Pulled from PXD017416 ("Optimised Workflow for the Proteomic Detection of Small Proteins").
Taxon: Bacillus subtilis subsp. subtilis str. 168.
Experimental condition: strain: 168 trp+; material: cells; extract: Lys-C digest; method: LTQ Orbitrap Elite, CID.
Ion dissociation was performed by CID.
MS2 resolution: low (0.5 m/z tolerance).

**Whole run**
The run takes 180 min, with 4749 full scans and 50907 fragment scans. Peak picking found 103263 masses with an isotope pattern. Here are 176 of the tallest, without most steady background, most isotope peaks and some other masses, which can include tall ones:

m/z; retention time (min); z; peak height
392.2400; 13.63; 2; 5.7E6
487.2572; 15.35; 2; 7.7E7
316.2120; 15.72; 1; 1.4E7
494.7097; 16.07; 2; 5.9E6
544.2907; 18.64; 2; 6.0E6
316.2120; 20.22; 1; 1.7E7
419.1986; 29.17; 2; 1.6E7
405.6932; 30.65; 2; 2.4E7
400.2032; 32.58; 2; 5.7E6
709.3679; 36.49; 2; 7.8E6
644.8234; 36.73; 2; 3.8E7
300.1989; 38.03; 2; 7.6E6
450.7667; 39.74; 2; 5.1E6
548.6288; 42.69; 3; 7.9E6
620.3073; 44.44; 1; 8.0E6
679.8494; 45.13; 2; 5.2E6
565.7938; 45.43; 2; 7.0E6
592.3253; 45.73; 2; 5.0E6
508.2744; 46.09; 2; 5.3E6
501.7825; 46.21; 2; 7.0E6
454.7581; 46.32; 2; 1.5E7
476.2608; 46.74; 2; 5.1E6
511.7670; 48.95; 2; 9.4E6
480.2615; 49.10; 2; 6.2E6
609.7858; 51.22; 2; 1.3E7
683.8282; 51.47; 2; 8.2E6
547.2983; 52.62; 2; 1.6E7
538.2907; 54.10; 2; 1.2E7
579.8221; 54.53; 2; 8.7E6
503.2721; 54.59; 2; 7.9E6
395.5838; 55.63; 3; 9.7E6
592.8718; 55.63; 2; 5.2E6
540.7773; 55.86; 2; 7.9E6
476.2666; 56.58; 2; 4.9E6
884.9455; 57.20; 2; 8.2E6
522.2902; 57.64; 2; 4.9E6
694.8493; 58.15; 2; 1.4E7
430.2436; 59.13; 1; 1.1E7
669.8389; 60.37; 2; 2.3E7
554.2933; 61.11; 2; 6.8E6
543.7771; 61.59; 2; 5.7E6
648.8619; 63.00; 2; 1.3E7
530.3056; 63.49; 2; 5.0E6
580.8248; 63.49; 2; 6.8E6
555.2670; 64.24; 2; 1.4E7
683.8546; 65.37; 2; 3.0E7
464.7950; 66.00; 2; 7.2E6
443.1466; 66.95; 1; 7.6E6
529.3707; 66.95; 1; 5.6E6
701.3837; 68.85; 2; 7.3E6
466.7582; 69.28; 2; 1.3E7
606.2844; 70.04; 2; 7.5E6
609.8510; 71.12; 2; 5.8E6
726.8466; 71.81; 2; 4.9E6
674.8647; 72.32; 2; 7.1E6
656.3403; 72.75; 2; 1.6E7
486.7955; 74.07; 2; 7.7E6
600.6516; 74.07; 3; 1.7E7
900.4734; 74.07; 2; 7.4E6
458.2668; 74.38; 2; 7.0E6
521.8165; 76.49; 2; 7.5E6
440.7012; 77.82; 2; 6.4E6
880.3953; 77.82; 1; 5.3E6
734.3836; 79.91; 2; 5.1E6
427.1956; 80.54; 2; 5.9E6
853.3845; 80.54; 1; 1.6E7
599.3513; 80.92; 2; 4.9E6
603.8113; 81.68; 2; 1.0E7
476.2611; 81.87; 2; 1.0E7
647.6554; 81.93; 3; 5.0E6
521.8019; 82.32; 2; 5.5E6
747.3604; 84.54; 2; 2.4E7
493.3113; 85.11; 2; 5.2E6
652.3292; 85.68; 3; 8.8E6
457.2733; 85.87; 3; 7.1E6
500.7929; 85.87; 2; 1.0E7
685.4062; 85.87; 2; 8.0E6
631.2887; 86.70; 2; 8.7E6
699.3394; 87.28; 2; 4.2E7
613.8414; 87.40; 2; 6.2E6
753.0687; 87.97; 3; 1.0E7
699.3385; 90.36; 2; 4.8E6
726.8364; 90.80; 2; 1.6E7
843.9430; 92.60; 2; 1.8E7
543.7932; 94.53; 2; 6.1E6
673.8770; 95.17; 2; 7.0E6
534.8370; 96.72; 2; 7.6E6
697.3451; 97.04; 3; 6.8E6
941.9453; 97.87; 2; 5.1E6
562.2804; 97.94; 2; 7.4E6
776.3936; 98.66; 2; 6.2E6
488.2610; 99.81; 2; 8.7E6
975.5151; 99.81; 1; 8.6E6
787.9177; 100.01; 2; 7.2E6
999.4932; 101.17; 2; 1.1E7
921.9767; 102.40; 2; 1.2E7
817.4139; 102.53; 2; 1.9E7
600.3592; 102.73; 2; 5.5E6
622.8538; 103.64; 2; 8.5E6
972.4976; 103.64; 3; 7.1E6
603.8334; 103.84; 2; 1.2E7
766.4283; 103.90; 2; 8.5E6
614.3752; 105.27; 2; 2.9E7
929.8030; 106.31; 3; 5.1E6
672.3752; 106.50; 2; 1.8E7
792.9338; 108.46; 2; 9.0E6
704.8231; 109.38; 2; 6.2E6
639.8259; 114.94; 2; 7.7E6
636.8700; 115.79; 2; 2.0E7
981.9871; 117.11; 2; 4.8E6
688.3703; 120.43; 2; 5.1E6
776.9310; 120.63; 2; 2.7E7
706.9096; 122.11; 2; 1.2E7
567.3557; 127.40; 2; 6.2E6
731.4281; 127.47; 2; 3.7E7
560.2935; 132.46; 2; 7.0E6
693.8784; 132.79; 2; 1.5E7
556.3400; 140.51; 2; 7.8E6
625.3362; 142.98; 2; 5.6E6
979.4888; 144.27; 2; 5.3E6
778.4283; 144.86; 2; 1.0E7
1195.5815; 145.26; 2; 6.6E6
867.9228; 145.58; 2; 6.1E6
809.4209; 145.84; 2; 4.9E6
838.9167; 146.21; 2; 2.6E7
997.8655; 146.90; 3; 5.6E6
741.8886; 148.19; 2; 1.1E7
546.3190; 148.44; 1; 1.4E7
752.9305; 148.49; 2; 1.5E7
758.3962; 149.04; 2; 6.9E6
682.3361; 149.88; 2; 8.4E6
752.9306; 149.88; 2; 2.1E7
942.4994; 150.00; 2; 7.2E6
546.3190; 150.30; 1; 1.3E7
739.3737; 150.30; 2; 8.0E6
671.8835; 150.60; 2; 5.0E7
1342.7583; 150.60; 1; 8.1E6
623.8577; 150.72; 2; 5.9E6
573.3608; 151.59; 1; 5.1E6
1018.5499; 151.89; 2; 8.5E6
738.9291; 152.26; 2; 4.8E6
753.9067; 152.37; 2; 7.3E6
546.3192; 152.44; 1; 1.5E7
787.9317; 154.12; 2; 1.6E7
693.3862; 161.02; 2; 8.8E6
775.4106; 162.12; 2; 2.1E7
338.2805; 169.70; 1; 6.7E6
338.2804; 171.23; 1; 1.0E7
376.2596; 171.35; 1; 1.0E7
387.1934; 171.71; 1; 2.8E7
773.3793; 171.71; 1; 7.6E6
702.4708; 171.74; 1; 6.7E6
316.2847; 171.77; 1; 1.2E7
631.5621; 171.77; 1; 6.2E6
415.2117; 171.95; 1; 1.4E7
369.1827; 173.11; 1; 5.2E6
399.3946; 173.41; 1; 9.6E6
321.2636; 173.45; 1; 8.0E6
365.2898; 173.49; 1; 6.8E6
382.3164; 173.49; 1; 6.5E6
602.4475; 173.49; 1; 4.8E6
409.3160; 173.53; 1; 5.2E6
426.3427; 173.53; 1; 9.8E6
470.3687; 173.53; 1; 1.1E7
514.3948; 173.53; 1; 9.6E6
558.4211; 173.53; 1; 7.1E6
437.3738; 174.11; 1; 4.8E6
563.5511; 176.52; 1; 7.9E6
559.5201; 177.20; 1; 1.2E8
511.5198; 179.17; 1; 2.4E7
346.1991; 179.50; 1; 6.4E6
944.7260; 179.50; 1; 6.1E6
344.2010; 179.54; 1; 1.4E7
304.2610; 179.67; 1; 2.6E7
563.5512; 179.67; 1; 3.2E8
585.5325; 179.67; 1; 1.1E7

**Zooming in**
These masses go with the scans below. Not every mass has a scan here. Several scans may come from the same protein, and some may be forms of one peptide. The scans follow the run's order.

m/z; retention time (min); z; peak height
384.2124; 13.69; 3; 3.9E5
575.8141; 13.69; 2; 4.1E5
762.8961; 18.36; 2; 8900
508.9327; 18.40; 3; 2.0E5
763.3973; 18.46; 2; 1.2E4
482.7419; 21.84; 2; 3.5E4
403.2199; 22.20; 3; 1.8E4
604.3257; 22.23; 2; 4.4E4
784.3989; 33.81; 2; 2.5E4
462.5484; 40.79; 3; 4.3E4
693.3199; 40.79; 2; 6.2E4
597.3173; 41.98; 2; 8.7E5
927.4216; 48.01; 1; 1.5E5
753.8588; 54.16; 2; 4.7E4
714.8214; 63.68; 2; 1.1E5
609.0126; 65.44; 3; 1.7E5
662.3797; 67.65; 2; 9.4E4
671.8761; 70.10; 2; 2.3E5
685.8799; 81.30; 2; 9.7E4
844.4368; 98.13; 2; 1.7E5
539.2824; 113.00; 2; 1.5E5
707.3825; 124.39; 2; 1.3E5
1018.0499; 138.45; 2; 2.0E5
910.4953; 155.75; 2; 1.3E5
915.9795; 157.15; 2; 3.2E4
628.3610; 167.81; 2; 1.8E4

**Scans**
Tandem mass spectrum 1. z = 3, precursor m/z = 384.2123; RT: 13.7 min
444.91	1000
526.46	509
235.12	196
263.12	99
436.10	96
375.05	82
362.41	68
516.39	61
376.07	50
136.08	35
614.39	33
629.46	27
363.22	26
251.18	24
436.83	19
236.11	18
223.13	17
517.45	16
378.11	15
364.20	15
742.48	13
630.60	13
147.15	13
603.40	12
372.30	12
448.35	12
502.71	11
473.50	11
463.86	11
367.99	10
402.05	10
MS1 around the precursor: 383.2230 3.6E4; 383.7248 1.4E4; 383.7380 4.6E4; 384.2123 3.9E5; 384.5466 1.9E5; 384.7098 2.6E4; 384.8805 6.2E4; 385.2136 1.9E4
ID: VYQGRVVSDK (secure, 99%)
From: Small ribosomal subunit protein uS17 (rpsQ, P12874)
Fragment annotation: 136.08: Y immonium, 235.12: a2, 263.12: b2, 444.91: y8^2+, 526.46: y9^2+

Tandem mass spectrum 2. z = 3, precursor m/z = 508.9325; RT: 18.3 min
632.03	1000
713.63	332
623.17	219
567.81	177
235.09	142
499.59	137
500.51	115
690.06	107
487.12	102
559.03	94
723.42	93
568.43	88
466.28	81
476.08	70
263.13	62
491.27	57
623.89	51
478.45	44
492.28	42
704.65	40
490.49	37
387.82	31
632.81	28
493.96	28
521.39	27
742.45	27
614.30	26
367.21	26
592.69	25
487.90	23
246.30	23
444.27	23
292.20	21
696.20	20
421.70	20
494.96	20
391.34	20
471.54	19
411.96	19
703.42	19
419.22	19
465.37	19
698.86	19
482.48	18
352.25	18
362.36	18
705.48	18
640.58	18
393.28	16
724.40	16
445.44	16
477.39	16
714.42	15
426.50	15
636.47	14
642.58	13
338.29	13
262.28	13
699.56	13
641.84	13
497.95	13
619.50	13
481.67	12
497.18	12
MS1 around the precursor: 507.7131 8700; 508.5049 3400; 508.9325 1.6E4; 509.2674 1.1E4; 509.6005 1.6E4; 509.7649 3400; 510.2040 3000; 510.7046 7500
Against scan 1, the neutral mass is about 374.16 Da heavier. The peaks in common include that scan's b2. Shifted by that mass, divided by the ion's charge: that scan's y8^2+ to 632.03 (y11^2+ here), y9^2+ to 713.63 (y12^2+ here).
ID: VYQGRVVSDKMDK (secure, 99%)
From: Small ribosomal subunit protein uS17 (rpsQ, P12874)
Fragment annotation: 235.09: a2, 263.13: b2, 521.39: y4, 559.03: y10-H2O^2+, 567.81: y10^2+, 632.03: y11^2+, 690.06: b12^2+, 713.63: y12^2+, 723.42: y6, 724.40: y6 13C

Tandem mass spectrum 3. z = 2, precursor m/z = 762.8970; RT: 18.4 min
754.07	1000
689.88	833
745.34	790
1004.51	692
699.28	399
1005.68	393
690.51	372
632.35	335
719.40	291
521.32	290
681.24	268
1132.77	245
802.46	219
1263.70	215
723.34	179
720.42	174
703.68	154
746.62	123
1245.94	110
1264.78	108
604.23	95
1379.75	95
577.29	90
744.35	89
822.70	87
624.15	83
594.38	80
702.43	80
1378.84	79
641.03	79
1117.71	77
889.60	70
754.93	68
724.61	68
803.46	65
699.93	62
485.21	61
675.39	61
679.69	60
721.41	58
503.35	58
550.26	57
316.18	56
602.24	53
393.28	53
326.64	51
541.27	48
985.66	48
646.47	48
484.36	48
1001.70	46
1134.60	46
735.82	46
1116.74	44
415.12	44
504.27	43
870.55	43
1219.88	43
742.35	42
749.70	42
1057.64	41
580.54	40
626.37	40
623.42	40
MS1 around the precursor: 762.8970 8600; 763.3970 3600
The same neutral mass as scan 2, at another charge and at about the same time. Shared peaks include that scan's b12^2+, y4 and y6.
ID: VYQGRVVSDKMDK (secure, 99%)
From: Small ribosomal subunit protein uS17 (rpsQ, P12874)
Fragment annotation: 393.28: y3, 503.35: y4-H2O, 521.32: y4, 604.23: b5, 675.39: a6, 689.88: b12^2+, 723.34: y6, 754.07: precursor-H2O^2+, 802.46: b7, 803.46: b7 13C, 889.60: b8, 1004.51: b9, 1005.68: b9 13C, 1116.74: y10-H2O, 1117.71: y10-NH3, 1132.77: b10, 1134.60: y10, 1263.70: b11, 1264.78: b11 13C, 1378.84: b12

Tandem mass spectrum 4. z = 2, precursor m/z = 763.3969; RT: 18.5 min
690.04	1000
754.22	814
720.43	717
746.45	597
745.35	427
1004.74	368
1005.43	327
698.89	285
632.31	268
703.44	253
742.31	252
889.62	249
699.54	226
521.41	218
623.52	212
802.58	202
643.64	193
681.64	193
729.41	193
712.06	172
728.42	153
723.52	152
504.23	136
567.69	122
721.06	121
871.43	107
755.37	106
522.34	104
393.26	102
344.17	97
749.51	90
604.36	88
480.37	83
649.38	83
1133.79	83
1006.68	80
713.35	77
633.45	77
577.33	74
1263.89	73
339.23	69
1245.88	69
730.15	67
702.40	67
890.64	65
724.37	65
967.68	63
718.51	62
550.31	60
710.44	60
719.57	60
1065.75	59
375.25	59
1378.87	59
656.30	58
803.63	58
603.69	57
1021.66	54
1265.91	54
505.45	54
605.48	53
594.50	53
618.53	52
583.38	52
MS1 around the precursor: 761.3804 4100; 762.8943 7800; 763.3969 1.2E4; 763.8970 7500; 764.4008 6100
ID: VYQGRVVSDKMDK via the M+1 peak (secure, 99%)
From: Small ribosomal subunit protein uS17 (rpsQ, P12874)
Fragment annotation: 375.25: y3-H2O, 393.26: y3, 521.41: y4, 604.36: b5, 618.53: y5-H2O, 690.04: b12^2+, 703.44: b6, 723.52: y6, 724.37: y6 13C, 754.22: precursor-H2O^2+, 802.58: b7, 803.63: b7 13C, 889.62: b8, 890.64: b8 13C, 1004.74: b9, 1263.89: b11, 1378.87: b12

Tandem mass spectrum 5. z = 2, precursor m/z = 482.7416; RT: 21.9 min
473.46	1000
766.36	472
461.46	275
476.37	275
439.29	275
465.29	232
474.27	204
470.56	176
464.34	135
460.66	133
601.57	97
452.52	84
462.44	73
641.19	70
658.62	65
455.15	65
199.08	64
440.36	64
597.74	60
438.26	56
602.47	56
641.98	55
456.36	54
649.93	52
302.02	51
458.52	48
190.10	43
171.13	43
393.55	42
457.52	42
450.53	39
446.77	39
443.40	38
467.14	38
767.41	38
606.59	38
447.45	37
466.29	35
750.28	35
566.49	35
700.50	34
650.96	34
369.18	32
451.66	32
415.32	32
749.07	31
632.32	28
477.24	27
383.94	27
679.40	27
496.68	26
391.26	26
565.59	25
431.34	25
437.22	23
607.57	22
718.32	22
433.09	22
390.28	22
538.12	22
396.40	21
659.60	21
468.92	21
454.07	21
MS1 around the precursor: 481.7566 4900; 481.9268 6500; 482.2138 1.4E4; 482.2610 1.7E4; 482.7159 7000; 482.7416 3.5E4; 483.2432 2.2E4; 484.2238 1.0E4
ID: VVSDKMDK[+43.0058] (favoured, 65%) / VVSDK[+43.0058]MDK (outside chance, 25%)
Too few site-determining ions to place the modification firmly.
From: Small ribosomal subunit protein uS17 (rpsQ, P12874)
Fragment annotation (top candidate): 171.13: a2, 190.10: y1, 199.08: b2, 473.46: precursor-H2O^2+, 679.40: y5, 766.36: y6, 767.41: y6 13C

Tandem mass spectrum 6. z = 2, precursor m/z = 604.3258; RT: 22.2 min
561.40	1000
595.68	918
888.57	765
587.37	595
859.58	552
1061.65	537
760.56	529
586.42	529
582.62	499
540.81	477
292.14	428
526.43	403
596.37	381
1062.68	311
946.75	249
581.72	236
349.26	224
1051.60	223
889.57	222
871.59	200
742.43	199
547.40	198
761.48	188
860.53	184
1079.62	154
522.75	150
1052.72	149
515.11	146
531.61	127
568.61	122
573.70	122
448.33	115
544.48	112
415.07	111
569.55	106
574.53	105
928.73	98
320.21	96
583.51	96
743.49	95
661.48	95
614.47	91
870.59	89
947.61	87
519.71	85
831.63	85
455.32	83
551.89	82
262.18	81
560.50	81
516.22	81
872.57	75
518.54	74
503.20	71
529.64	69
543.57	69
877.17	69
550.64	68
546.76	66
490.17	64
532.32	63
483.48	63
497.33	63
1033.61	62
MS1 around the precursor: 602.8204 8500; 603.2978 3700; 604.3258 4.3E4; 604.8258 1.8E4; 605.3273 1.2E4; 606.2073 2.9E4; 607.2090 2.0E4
ID: [+57.0215]-VYQGRVVSDK (probable, 90%)
From: Small ribosomal subunit protein uS17 (rpsQ, P12874)
Fragment annotation: 262.18: y2, 292.14: a2, 320.21: b2, 349.26: y3, 448.33: y4 or b3, 526.43: y9^2+, 547.40: y5, 595.68: precursor-H2O^2+, 661.48: b5, 742.43: b6-H2O or y7-H2O, 760.56: y7, 761.48: y7 13C, 859.58: b7, 860.53: b7 13C, 870.59: y8-H2O, 871.59: y8-NH3, 872.57: y8-NH3 13C, 888.57: y8, 889.57: y8 13C, 946.75: b8, 947.61: b8 13C, 1051.60: y9, 1052.72: y9 13C, 1061.65: b9, 1062.68: b9 13C

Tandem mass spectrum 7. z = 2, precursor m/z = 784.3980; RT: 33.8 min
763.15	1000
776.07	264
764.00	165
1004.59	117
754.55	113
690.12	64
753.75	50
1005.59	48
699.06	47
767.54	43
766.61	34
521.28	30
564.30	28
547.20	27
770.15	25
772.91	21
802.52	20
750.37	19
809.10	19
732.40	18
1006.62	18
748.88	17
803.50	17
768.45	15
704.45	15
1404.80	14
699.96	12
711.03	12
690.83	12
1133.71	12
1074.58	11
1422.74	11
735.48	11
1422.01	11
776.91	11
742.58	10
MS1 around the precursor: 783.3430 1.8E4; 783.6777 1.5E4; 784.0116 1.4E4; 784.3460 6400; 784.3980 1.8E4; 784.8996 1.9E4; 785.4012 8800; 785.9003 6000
ID: VYQGRVVSDK[+43.0058]MDK (outside chance, 25%) / VYQGRVVSDKMDK[+43.0058] (outside chance, 5%)
Too few site-determining ions to place the modification firmly.
From: Small ribosomal subunit protein uS17 (rpsQ, P12874), if the peptide is right
Fragment annotation (top candidate): 547.20: y4-NH3, 564.30: y4, 766.61: y6, 802.52: b7, 1004.59: b9, 1005.59: b9 13C

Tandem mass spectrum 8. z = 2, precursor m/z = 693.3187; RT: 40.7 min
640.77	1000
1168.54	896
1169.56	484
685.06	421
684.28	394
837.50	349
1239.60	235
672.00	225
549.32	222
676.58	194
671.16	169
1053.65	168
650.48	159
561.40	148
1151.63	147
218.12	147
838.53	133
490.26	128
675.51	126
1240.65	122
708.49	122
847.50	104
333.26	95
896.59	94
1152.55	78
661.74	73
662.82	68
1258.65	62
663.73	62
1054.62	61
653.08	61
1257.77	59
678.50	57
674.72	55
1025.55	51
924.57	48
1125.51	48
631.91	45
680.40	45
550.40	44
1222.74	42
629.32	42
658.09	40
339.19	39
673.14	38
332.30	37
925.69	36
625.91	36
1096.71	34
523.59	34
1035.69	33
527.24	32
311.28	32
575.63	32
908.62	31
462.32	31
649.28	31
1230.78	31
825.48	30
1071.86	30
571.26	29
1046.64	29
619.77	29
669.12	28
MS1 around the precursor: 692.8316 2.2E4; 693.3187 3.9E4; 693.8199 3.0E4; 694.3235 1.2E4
ID: RFGEAFESEDAK (secure, 99%)
From: Probable enoyl-CoA hydratase (fadB, P94549)
Fragment annotation: 218.12: y2, 333.26: y3 or a3, 490.26: b4, 549.32: y5, 550.40: y5 13C, 561.40: b5, 678.50: y6, 680.40: a6, 684.28: precursor-H2O^2+, 708.49: b6, 825.48: y7, 837.50: b7, 838.53: b7 13C, 896.59: y8, 924.57: b8, 925.69: b8 13C, 1053.65: b9, 1054.62: b9 13C, 1151.63: b10-NH3, 1152.55: b10-NH3 13C, 1168.54: b10, 1169.56: b10 13C, 1239.60: b11, 1240.65: b11 13C

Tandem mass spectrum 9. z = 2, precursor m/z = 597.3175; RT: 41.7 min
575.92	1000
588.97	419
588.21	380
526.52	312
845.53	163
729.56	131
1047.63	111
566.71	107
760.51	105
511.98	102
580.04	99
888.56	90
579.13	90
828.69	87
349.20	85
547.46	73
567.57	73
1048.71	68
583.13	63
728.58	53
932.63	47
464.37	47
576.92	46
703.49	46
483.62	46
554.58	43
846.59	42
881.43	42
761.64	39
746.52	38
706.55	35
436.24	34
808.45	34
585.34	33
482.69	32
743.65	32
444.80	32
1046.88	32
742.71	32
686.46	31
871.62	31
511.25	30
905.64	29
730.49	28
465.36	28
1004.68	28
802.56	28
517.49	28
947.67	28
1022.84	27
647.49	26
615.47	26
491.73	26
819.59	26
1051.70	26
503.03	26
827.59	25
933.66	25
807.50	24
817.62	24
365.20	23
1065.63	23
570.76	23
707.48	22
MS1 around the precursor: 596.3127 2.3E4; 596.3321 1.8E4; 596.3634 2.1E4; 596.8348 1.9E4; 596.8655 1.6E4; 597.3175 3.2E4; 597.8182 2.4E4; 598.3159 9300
Relative to scan 6, the neutral mass is about 14.02 Da lighter. The peaks in common include that scan's y3, y5, y7, y8, y9 and y9^2+. Moved by the same mass: scan 6's b5 to 647.49, b7 to 845.53, b8 to 932.63, b9 to 1047.63.
ID: [+43.0058]-VYQGRVVSDK (probable, 85%)
From: Small ribosomal subunit protein uS17 (rpsQ, P12874)
Fragment annotation: 349.20: y3, 526.52: y9^2+, 547.46: y5, 588.21: precursor-H2O^2+, 647.49: b5, 686.46: y6-NH3, 703.49: y6, 729.56: b6-NH3, 730.49: b6-NH3 13C, 746.52: b6, 760.51: y7, 761.64: y7 13C, 827.59: b7-H2O, 845.53: b7, 846.59: b7 13C, 871.62: y8-NH3, 888.56: y8, 932.63: b8, 933.66: b8 13C, 1047.63: b9, 1048.71: b9 13C, 1051.70: y9

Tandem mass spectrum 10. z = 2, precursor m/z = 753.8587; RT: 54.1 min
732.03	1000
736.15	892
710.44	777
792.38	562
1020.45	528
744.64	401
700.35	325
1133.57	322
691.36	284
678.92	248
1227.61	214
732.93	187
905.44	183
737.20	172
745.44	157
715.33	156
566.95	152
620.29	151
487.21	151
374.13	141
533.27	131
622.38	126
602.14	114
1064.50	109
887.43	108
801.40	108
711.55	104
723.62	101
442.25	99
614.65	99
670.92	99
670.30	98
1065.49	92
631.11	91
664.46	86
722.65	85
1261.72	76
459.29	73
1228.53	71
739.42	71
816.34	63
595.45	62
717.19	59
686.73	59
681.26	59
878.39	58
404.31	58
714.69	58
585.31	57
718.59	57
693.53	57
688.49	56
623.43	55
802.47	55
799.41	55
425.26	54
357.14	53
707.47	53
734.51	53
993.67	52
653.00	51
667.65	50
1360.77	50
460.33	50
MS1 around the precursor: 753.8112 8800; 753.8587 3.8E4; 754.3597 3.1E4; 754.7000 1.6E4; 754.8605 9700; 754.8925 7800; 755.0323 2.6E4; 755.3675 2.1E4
ID: MNQIDITASEEQK (secure, 99%)
From: Uncharacterized RNA pseudouridine synthase YlyB (ylyB, Q45480)
Fragment annotation: 357.14: b3-NH3, 374.13: b3, 404.31: y3, 459.29: a4, 487.21: b4, 533.27: y4, 585.31: b5-NH3, 602.14: b5, 620.29: y5, 622.38: y11-H2O^2+, 688.49: y12^2+, 691.36: y6, 715.33: b6, 744.64: precursor-H2O^2+, 792.38: y7, 799.41: b7-NH3, 816.34: b7, 887.43: b8, 905.44: y8, 1020.45: y9, 1133.57: y10, 1261.72: y11

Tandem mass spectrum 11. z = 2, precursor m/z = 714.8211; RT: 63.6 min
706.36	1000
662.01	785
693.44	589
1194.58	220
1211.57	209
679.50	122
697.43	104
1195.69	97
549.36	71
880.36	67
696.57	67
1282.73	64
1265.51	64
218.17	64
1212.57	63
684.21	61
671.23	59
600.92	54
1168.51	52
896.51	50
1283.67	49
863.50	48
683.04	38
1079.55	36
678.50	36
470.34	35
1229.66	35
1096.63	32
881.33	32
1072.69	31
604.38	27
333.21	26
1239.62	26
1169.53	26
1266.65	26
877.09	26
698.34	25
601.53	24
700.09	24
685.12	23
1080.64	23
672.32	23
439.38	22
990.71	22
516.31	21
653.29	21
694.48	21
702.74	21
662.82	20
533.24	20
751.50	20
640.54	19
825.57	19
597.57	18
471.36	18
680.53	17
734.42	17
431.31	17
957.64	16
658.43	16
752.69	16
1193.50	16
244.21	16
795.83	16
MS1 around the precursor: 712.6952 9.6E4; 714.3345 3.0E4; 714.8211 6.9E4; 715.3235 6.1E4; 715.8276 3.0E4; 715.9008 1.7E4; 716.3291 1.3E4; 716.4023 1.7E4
Compared with scan 8, this peptide measures about 43.00 Da heavier. Recurring here: that scan's y2, y5, y6 and y8. Moved by the same mass: that scan's b4 to 533.24, b5 to 604.38, b6 to 751.50, b7 to 880.36, b9 to 1096.63.
ID: [+43.0058]-RFGEAFESEDAK (probable, 85%)
From: Probable enoyl-CoA hydratase (fadB, P94549)
Fragment annotation: 218.17: y2, 333.21: y3, 516.31: b4-NH3, 533.24: b4, 549.36: y5, 604.38: b5, 678.50: y6, 751.50: b6, 863.50: b7-NH3, 880.36: b7, 881.33: b7 13C, 896.51: y8, 1079.55: b9-NH3, 1080.64: b9-NH3 13C, 1096.63: b9, 1194.58: b10-NH3, 1195.69: b10-NH3 13C, 1211.57: b10, 1229.66: y11, 1265.51: b11-NH3, 1266.65: b11-NH3 13C, 1282.73: b11, 1283.67: b11 13C

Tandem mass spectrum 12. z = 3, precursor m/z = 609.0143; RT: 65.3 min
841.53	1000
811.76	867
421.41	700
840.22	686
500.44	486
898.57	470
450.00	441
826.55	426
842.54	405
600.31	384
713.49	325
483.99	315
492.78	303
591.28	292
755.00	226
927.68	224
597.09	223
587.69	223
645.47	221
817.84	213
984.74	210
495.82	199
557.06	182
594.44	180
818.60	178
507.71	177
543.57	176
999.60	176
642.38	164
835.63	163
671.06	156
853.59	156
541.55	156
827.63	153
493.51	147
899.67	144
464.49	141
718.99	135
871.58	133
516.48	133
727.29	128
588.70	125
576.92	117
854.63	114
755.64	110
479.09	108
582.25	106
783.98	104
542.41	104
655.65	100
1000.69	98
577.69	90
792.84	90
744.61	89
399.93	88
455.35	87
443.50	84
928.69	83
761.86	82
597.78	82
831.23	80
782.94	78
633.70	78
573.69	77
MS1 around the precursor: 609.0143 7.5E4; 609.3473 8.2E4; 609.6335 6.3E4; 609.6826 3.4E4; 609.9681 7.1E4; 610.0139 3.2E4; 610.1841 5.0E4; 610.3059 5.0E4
ID: VEGRSAIITGPVELQGAK (probable, 90%)
From: UDP-N-acetylglucosamine 1-carboxyvinyltransferase 2 (murAB, P19670)
Fragment annotation: 421.41: y8^2+, 450.00: y9^2+, 464.49: b9^2+, 483.99: b10-H2O^2+, 492.78: b10^2+, 500.44: y10^2+, 516.48: y5, 541.55: b11^2+, 557.06: y11^2+, 600.31: b6, 645.47: y6, 655.65: b13^2+, 713.49: b7, 744.61: y7, 826.55: b8, 827.63: b8 13C, 831.23: b17-H2O^2+, 840.22: b17^2+, 841.53: y8, 842.54: y8 13C, 898.57: y9, 899.67: y9 13C, 927.68: b9, 928.69: b9 13C, 999.60: y10, 1000.69: y10 13C

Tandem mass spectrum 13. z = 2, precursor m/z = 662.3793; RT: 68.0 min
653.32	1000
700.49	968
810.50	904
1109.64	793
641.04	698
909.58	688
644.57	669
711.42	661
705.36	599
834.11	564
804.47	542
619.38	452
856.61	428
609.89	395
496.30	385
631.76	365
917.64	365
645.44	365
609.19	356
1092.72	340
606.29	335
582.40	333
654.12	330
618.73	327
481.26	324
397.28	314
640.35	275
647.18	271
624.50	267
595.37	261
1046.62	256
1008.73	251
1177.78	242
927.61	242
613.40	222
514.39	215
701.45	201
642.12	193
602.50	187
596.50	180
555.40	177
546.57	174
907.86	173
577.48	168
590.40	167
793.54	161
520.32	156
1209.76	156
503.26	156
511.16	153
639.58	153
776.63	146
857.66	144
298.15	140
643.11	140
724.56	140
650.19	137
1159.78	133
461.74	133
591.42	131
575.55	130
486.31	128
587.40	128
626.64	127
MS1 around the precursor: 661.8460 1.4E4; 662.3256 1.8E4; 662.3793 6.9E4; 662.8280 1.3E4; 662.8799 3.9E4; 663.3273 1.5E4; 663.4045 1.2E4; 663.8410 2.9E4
ID: TITVVVETYK[+43.0058]K (probable, 90%)
From: Small ribosomal subunit protein uS17 (rpsQ, P12874)
Fragment annotation: 298.15: b3-H2O, 397.28: b4-H2O, 481.26: y3, 514.39: b5, 555.40: y9^2+, 582.40: y4, 595.37: b6-H2O, 613.40: b6, 653.32: precursor-H2O^2+, 711.42: y5, 724.56: b7-H2O, 810.50: y6, 909.58: y7, 1008.73: y8, 1109.64: y9, 1159.78: b10-H2O, 1177.78: b10

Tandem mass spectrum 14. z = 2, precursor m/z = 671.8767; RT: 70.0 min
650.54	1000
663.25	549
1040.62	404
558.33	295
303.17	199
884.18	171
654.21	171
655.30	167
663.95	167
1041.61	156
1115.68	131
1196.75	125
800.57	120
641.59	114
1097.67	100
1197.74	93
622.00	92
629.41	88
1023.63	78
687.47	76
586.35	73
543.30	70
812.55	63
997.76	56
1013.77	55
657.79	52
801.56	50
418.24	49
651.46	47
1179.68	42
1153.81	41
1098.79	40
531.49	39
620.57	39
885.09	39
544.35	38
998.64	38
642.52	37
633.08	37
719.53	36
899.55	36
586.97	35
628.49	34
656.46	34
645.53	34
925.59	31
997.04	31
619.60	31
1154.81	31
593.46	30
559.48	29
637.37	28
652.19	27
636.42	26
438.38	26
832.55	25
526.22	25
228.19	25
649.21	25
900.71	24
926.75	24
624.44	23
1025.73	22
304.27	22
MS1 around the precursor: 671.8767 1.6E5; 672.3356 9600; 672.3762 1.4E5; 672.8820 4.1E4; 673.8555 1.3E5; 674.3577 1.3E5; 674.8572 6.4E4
ID: [+43.0058]-GAGTNVIRIDGVK (probable, 85%)
From: UDP-N-acetylglucosamine 1-carboxyvinyltransferase 2 (murAB, P19670)
Fragment annotation: 228.19: y2-H2O, 303.17: y3, 418.24: y4, 526.22: b6-NH3, 531.49: y5, 543.30: b6, 558.33: y10^2+, 586.35: y11^2+, 622.00: y12^2+, 663.25: precursor-H2O^2+, 687.47: y6, 800.57: y7, 801.56: y7 13C, 812.55: b8, 899.55: y8, 900.71: y8 13C, 925.59: b9, 926.75: b9 13C, 1013.77: y9, 1023.63: b10-NH3, 1040.62: b10, 1041.61: b10 13C, 1097.67: b11, 1098.79: b11 13C, 1153.81: y11-H2O, 1179.68: b12-NH3, 1196.75: b12, 1197.74: b12 13C

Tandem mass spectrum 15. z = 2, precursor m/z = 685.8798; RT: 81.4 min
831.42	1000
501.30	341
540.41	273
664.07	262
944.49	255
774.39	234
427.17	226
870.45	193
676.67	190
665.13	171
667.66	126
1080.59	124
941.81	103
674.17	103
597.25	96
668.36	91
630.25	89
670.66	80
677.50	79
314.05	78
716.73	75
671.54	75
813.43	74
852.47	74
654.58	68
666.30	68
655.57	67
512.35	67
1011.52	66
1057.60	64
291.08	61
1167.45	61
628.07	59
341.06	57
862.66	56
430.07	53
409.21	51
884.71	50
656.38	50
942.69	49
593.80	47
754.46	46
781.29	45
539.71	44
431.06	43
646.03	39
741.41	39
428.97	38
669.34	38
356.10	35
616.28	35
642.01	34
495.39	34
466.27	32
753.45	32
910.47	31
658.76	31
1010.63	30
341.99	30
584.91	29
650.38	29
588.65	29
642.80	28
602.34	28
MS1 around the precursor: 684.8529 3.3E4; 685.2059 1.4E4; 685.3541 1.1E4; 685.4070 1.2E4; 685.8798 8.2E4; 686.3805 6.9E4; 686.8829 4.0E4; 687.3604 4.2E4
ID: ALELIGSGEPISGK (secure, 99%)
From: Probable enoyl-CoA hydratase (fadB, P94549)
Fragment annotation: 291.08: y3, 409.21: b4-H2O, 427.17: b4, 501.30: y5, 512.35: a5, 540.41: b5, 593.80: y12^2+, 597.25: b6, 630.25: y6, 650.38: y13^2+, 676.67: precursor-H2O^2+, 741.41: b8, 774.39: y8, 813.43: y9-H2O, 831.42: y9, 852.47: b9-H2O, 870.45: b9, 944.49: y10, 1057.60: y11, 1080.59: b11

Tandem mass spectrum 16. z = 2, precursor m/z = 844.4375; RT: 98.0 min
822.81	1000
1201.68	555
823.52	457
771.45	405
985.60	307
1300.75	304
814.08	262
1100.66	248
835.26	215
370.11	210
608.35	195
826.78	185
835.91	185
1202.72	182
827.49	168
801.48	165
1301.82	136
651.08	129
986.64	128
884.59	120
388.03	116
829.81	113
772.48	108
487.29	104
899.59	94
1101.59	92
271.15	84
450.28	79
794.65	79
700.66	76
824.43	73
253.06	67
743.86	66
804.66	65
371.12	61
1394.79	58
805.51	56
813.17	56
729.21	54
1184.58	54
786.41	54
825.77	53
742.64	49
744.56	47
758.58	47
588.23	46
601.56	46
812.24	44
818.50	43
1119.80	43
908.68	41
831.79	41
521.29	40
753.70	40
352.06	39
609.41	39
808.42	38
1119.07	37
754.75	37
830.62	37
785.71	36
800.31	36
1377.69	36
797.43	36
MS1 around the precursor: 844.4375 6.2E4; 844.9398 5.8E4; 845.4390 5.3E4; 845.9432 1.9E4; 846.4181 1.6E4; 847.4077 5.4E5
ID: [+43.0058]-GTSVVTDTIYSARFK (probable, 85%)
From: UDP-N-acetylglucosamine 1-carboxyvinyltransferase 2 (murAB, P19670)
Fragment annotation: 271.15: b3-H2O, 370.11: b4-H2O, 371.12: b4-H2O 13C, 388.03: b4, 450.28: y3, 487.29: b5, 521.29: y4, 588.23: b6, 601.56: y10^2+, 608.35: y5, 609.41: y5 13C, 651.08: y11^2+, 700.66: y12^2+, 743.86: y13^2+, 771.45: y6, 772.48: y6 13C, 786.41: b8-H2O, 794.65: y14^2+, 835.26: precursor-H2O^2+, 884.59: y7, 899.59: b9-H2O, 985.60: y8, 986.64: y8 13C, 1100.66: y9, 1101.59: y9 13C, 1184.58: y10-NH3, 1201.68: y10, 1202.72: y10 13C, 1300.75: y11, 1301.82: y11 13C, 1377.69: b13-NH3, 1394.79: b13

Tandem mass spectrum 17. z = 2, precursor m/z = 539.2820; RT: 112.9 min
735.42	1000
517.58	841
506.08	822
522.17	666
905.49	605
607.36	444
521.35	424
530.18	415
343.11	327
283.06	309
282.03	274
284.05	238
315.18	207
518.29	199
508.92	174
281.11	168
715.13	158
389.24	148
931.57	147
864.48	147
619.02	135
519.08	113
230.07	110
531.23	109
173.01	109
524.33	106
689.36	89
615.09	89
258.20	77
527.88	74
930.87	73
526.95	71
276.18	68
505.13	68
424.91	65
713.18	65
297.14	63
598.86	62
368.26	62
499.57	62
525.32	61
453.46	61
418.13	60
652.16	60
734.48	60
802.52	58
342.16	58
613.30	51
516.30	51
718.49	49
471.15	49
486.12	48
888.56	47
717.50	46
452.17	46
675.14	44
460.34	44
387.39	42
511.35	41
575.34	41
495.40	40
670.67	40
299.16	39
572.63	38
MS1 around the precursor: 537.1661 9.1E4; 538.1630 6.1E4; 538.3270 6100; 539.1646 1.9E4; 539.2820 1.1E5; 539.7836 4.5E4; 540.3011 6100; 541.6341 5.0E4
ID: [+43.0058]-EGIQAFLEK (probable, 90%)
From: Probable enoyl-CoA hydratase (fadB, P94549)
Fragment annotation: 173.01: b1, 230.07: b2, 258.20: y2-H2O, 276.18: y2, 315.18: a3, 343.11: b3, 368.26: y6^2+, 389.24: y3, 471.15: b4, 518.29: y4-H2O, 524.33: b5-H2O, 530.18: precursor-H2O^2+, 607.36: y5, 689.36: b6, 735.42: y6, 802.52: b7, 888.56: y8-NH3, 905.49: y8, 931.57: b8

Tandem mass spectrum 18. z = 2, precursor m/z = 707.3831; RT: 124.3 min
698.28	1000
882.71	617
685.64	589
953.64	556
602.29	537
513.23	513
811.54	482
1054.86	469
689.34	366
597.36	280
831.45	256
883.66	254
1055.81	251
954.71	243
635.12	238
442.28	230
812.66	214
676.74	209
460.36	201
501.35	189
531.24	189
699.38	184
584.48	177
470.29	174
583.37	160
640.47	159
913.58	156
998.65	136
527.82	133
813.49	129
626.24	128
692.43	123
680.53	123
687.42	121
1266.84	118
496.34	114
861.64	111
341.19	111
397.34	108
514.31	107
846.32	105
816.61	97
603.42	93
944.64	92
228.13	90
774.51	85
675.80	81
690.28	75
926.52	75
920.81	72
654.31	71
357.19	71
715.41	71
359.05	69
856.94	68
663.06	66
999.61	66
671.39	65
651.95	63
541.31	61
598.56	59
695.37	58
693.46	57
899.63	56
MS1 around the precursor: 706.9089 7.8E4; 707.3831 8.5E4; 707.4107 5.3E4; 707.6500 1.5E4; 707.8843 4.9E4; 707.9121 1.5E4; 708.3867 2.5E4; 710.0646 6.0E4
Compared with scan 15, the neutral mass is about 43.01 Da heavier. The peaks in common include that scan's y5, y8, y9 and y10. Moved by the same mass: that scan's b4 to 470.29, b5 to 583.37, b6 to 640.47, b9 to 913.58.
ID: [+43.0058]-ALELIGSGEPISGK (probable, 85%)
From: Probable enoyl-CoA hydratase (fadB, P94549)
Fragment annotation: 228.13: b2, 357.19: b3, 442.28: a4, 470.29: b4, 501.35: y5, 583.37: b5, 640.47: b6, 687.42: y7, 698.28: precursor-H2O^2+, 774.51: y8, 831.45: y9, 913.58: b9, 926.52: y10-H2O, 944.64: y10

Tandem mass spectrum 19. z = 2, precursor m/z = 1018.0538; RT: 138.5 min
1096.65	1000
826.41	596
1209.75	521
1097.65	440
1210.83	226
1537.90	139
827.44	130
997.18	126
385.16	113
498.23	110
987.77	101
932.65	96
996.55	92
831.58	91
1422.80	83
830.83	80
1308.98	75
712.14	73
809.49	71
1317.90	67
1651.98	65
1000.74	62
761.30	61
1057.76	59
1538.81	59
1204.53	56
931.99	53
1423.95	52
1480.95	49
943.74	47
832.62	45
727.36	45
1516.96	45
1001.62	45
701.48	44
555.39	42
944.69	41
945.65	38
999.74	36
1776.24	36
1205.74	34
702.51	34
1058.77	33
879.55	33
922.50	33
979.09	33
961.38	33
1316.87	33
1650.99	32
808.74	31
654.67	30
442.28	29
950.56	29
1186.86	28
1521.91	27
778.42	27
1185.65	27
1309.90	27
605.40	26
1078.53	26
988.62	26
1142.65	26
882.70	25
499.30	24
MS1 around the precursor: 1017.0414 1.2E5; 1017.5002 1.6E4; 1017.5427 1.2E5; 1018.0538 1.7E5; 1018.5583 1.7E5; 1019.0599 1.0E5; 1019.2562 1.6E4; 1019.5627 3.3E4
ID: [+43.0058]-EVIIDNVIPTHLESLTAK (probable, 90%)
From: UDP-N-acetylglucosamine 1-carboxyvinyltransferase 2 (murAB, P19670)
Fragment annotation: 385.16: b3, 498.23: b4, 499.30: b4 13C, 605.40: y11^2+, 712.14: y13^2+, 727.36: b6, 761.30: y7, 809.49: b7-NH3, 826.41: b7, 827.44: b7 13C, 882.70: y16^2+, 922.50: b8-NH3, 931.99: y17^2+, 999.74: y9, 1078.53: y10-H2O, 1096.65: y10, 1097.65: y10 13C, 1209.75: y11, 1210.83: y11 13C, 1422.80: y13, 1423.95: y13 13C, 1516.96: b13, 1537.90: y14, 1538.81: y14 13C, 1650.99: y15

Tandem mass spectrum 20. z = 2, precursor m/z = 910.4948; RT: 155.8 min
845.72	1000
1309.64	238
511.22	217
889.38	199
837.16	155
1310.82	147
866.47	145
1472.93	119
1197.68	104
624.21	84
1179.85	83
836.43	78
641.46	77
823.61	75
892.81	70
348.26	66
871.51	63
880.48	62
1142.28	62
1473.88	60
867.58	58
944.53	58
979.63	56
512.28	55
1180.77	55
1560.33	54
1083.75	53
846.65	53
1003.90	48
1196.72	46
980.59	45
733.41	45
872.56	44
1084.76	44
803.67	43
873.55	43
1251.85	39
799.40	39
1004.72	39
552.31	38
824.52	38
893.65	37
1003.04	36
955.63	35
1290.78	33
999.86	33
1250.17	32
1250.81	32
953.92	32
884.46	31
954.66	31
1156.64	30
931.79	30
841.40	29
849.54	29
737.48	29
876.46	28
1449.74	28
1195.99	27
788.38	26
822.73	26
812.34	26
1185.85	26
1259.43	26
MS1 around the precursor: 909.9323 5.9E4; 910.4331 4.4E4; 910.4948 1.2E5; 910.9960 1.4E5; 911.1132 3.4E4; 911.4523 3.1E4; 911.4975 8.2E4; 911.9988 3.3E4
ID: [+43.0058]-SPQTLASLLELLYSNK (probable, 90%)
From: Probable enoyl-CoA hydratase (fadB, P94549)
Fragment annotation: 348.26: y3, 511.22: y4, 512.28: y4 13C, 552.31: b5-H2O, 624.21: y5 or b6-NH3, 641.46: b6, 737.48: y6, 823.61: b8-H2O, 841.40: b8, 845.72: y15^2+, 849.54: y7-NH3, 866.47: y7, 867.58: y7 13C, 954.66: b9, 979.63: y8, 1083.75: b10, 1084.76: b10 13C, 1179.85: y10, 1180.77: y10 13C, 1196.72: b11, 1250.81: y11, 1309.64: b12, 1310.82: b12 13C, 1472.93: b13, 1473.88: b13 13C

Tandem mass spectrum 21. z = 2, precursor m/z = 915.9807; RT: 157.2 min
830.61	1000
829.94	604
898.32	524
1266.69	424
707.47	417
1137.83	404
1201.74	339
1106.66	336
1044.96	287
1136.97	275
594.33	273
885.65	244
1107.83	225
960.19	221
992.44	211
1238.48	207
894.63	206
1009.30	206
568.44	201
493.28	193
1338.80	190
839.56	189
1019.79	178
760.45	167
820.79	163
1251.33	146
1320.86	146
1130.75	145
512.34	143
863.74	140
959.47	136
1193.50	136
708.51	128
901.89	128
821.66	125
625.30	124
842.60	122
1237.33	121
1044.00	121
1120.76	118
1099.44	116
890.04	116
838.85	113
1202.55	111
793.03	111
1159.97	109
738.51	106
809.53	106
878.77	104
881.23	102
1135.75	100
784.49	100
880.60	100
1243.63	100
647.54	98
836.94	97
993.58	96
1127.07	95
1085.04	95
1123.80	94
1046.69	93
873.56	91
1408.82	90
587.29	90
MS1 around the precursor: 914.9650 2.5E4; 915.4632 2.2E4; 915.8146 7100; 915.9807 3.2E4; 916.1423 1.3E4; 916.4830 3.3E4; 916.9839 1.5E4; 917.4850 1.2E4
ID: [+43.0058]-EPEIIDVATLLTSMGAK (probable, 90%)
From: UDP-N-acetylglucosamine 1-carboxyvinyltransferase 2 (murAB, P19670)
Fragment annotation: 493.28: y5, 512.34: b4, 594.33: y6, 625.30: b5, 707.47: y7, 708.51: y7 13C, 829.94: y16^2+, 839.56: b7, 1106.66: b10-H2O, 1107.83: b10-H2O 13C, 1320.86: b12-H2O, 1338.80: b12

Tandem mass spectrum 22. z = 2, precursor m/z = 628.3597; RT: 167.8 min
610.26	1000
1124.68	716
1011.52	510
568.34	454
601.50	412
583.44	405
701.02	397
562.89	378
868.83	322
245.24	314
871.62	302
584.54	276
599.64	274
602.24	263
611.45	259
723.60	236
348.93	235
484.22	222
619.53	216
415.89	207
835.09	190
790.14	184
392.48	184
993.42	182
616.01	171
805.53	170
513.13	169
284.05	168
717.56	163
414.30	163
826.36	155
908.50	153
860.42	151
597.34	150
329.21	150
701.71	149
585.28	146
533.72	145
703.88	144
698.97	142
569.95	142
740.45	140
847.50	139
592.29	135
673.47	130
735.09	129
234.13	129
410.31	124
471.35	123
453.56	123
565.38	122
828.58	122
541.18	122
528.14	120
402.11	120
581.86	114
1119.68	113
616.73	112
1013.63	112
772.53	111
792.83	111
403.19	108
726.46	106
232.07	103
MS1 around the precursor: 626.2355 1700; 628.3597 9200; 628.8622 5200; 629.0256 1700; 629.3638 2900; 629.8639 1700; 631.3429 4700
ID: [+43.0058]-LVEVVEEAVII (probable, 85%)
From: Small ribosomal subunit protein uS17 (rpsQ, P12874)
Fragment annotation: 245.24: y2, 484.22: b4, 565.38: b5-H2O, 583.44: b5, 619.53: precursor-H2O^2+, 673.47: y6, 772.53: y7, 871.62: y8, 1011.52: b9, 1124.68: b10

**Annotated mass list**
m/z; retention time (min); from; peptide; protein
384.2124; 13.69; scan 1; VYQGRVVSDK; rpsQ
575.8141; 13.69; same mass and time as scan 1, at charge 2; VYQGRVVSDK; rpsQ
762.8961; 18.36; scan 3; VYQGRVVSDKMDK; rpsQ
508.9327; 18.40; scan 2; VYQGRVVSDKMDK; rpsQ
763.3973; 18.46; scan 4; VYQGRVVSDKMDK via the M+1 peak; rpsQ
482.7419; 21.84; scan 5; VVSDKMDK[+43.0058] (site uncertain); rpsQ
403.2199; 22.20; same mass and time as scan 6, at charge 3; [+57.0215]-VYQGRVVSDK; rpsQ
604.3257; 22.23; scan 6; [+57.0215]-VYQGRVVSDK; rpsQ
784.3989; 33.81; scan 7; VYQGRVVSDK[+43.0058]MDK (only a guess); rpsQ, if the peptide is right
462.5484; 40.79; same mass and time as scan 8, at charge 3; RFGEAFESEDAK; fadB
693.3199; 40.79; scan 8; RFGEAFESEDAK; fadB
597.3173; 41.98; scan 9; [+43.0058]-VYQGRVVSDK; rpsQ
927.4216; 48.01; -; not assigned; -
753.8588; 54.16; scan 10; MNQIDITASEEQK; ylyB
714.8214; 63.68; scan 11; [+43.0058]-RFGEAFESEDAK; fadB
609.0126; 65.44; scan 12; VEGRSAIITGPVELQGAK; murAB
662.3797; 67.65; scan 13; TITVVVETYK[+43.0058]K; rpsQ
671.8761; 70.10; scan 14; [+43.0058]-GAGTNVIRIDGVK; murAB
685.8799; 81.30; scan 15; ALELIGSGEPISGK; fadB
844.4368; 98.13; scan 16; [+43.0058]-GTSVVTDTIYSARFK; murAB
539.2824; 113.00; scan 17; [+43.0058]-EGIQAFLEK; fadB
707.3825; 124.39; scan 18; [+43.0058]-ALELIGSGEPISGK; fadB
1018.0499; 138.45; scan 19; [+43.0058]-EVIIDNVIPTHLESLTAK; murAB
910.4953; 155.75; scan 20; [+43.0058]-SPQTLASLLELLYSNK; fadB
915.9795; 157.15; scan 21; [+43.0058]-EPEIIDVATLLTSMGAK; murAB
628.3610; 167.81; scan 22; [+43.0058]-LVEVVEEAVII; rpsQ

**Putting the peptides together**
- Scans 1, 2, 3, 4, 5, 6, 9, 13 and 22: 5 peptides of Small ribosomal subunit protein uS17 (rpsQ, P12874). These scans cover residues 9-32 and 77-87 of its 87 residues. Scan 7 may belong here too.
- Scans 8, 11, 15, 17, 18 and 20: 4 peptides of Probable enoyl-CoA hydratase (fadB, P94549). These scans cover residues 155-168, 201-216 and 230-250 of its 258 residues.
- Scans 12, 14, 16, 19 and 21: 5 peptides of UDP-N-acetylglucosamine 1-carboxyvinyltransferase 2 (murAB, P19670). These scans cover residues 188-204, 207-219, 248-265, 319-333 and 347-364 of its 429 residues.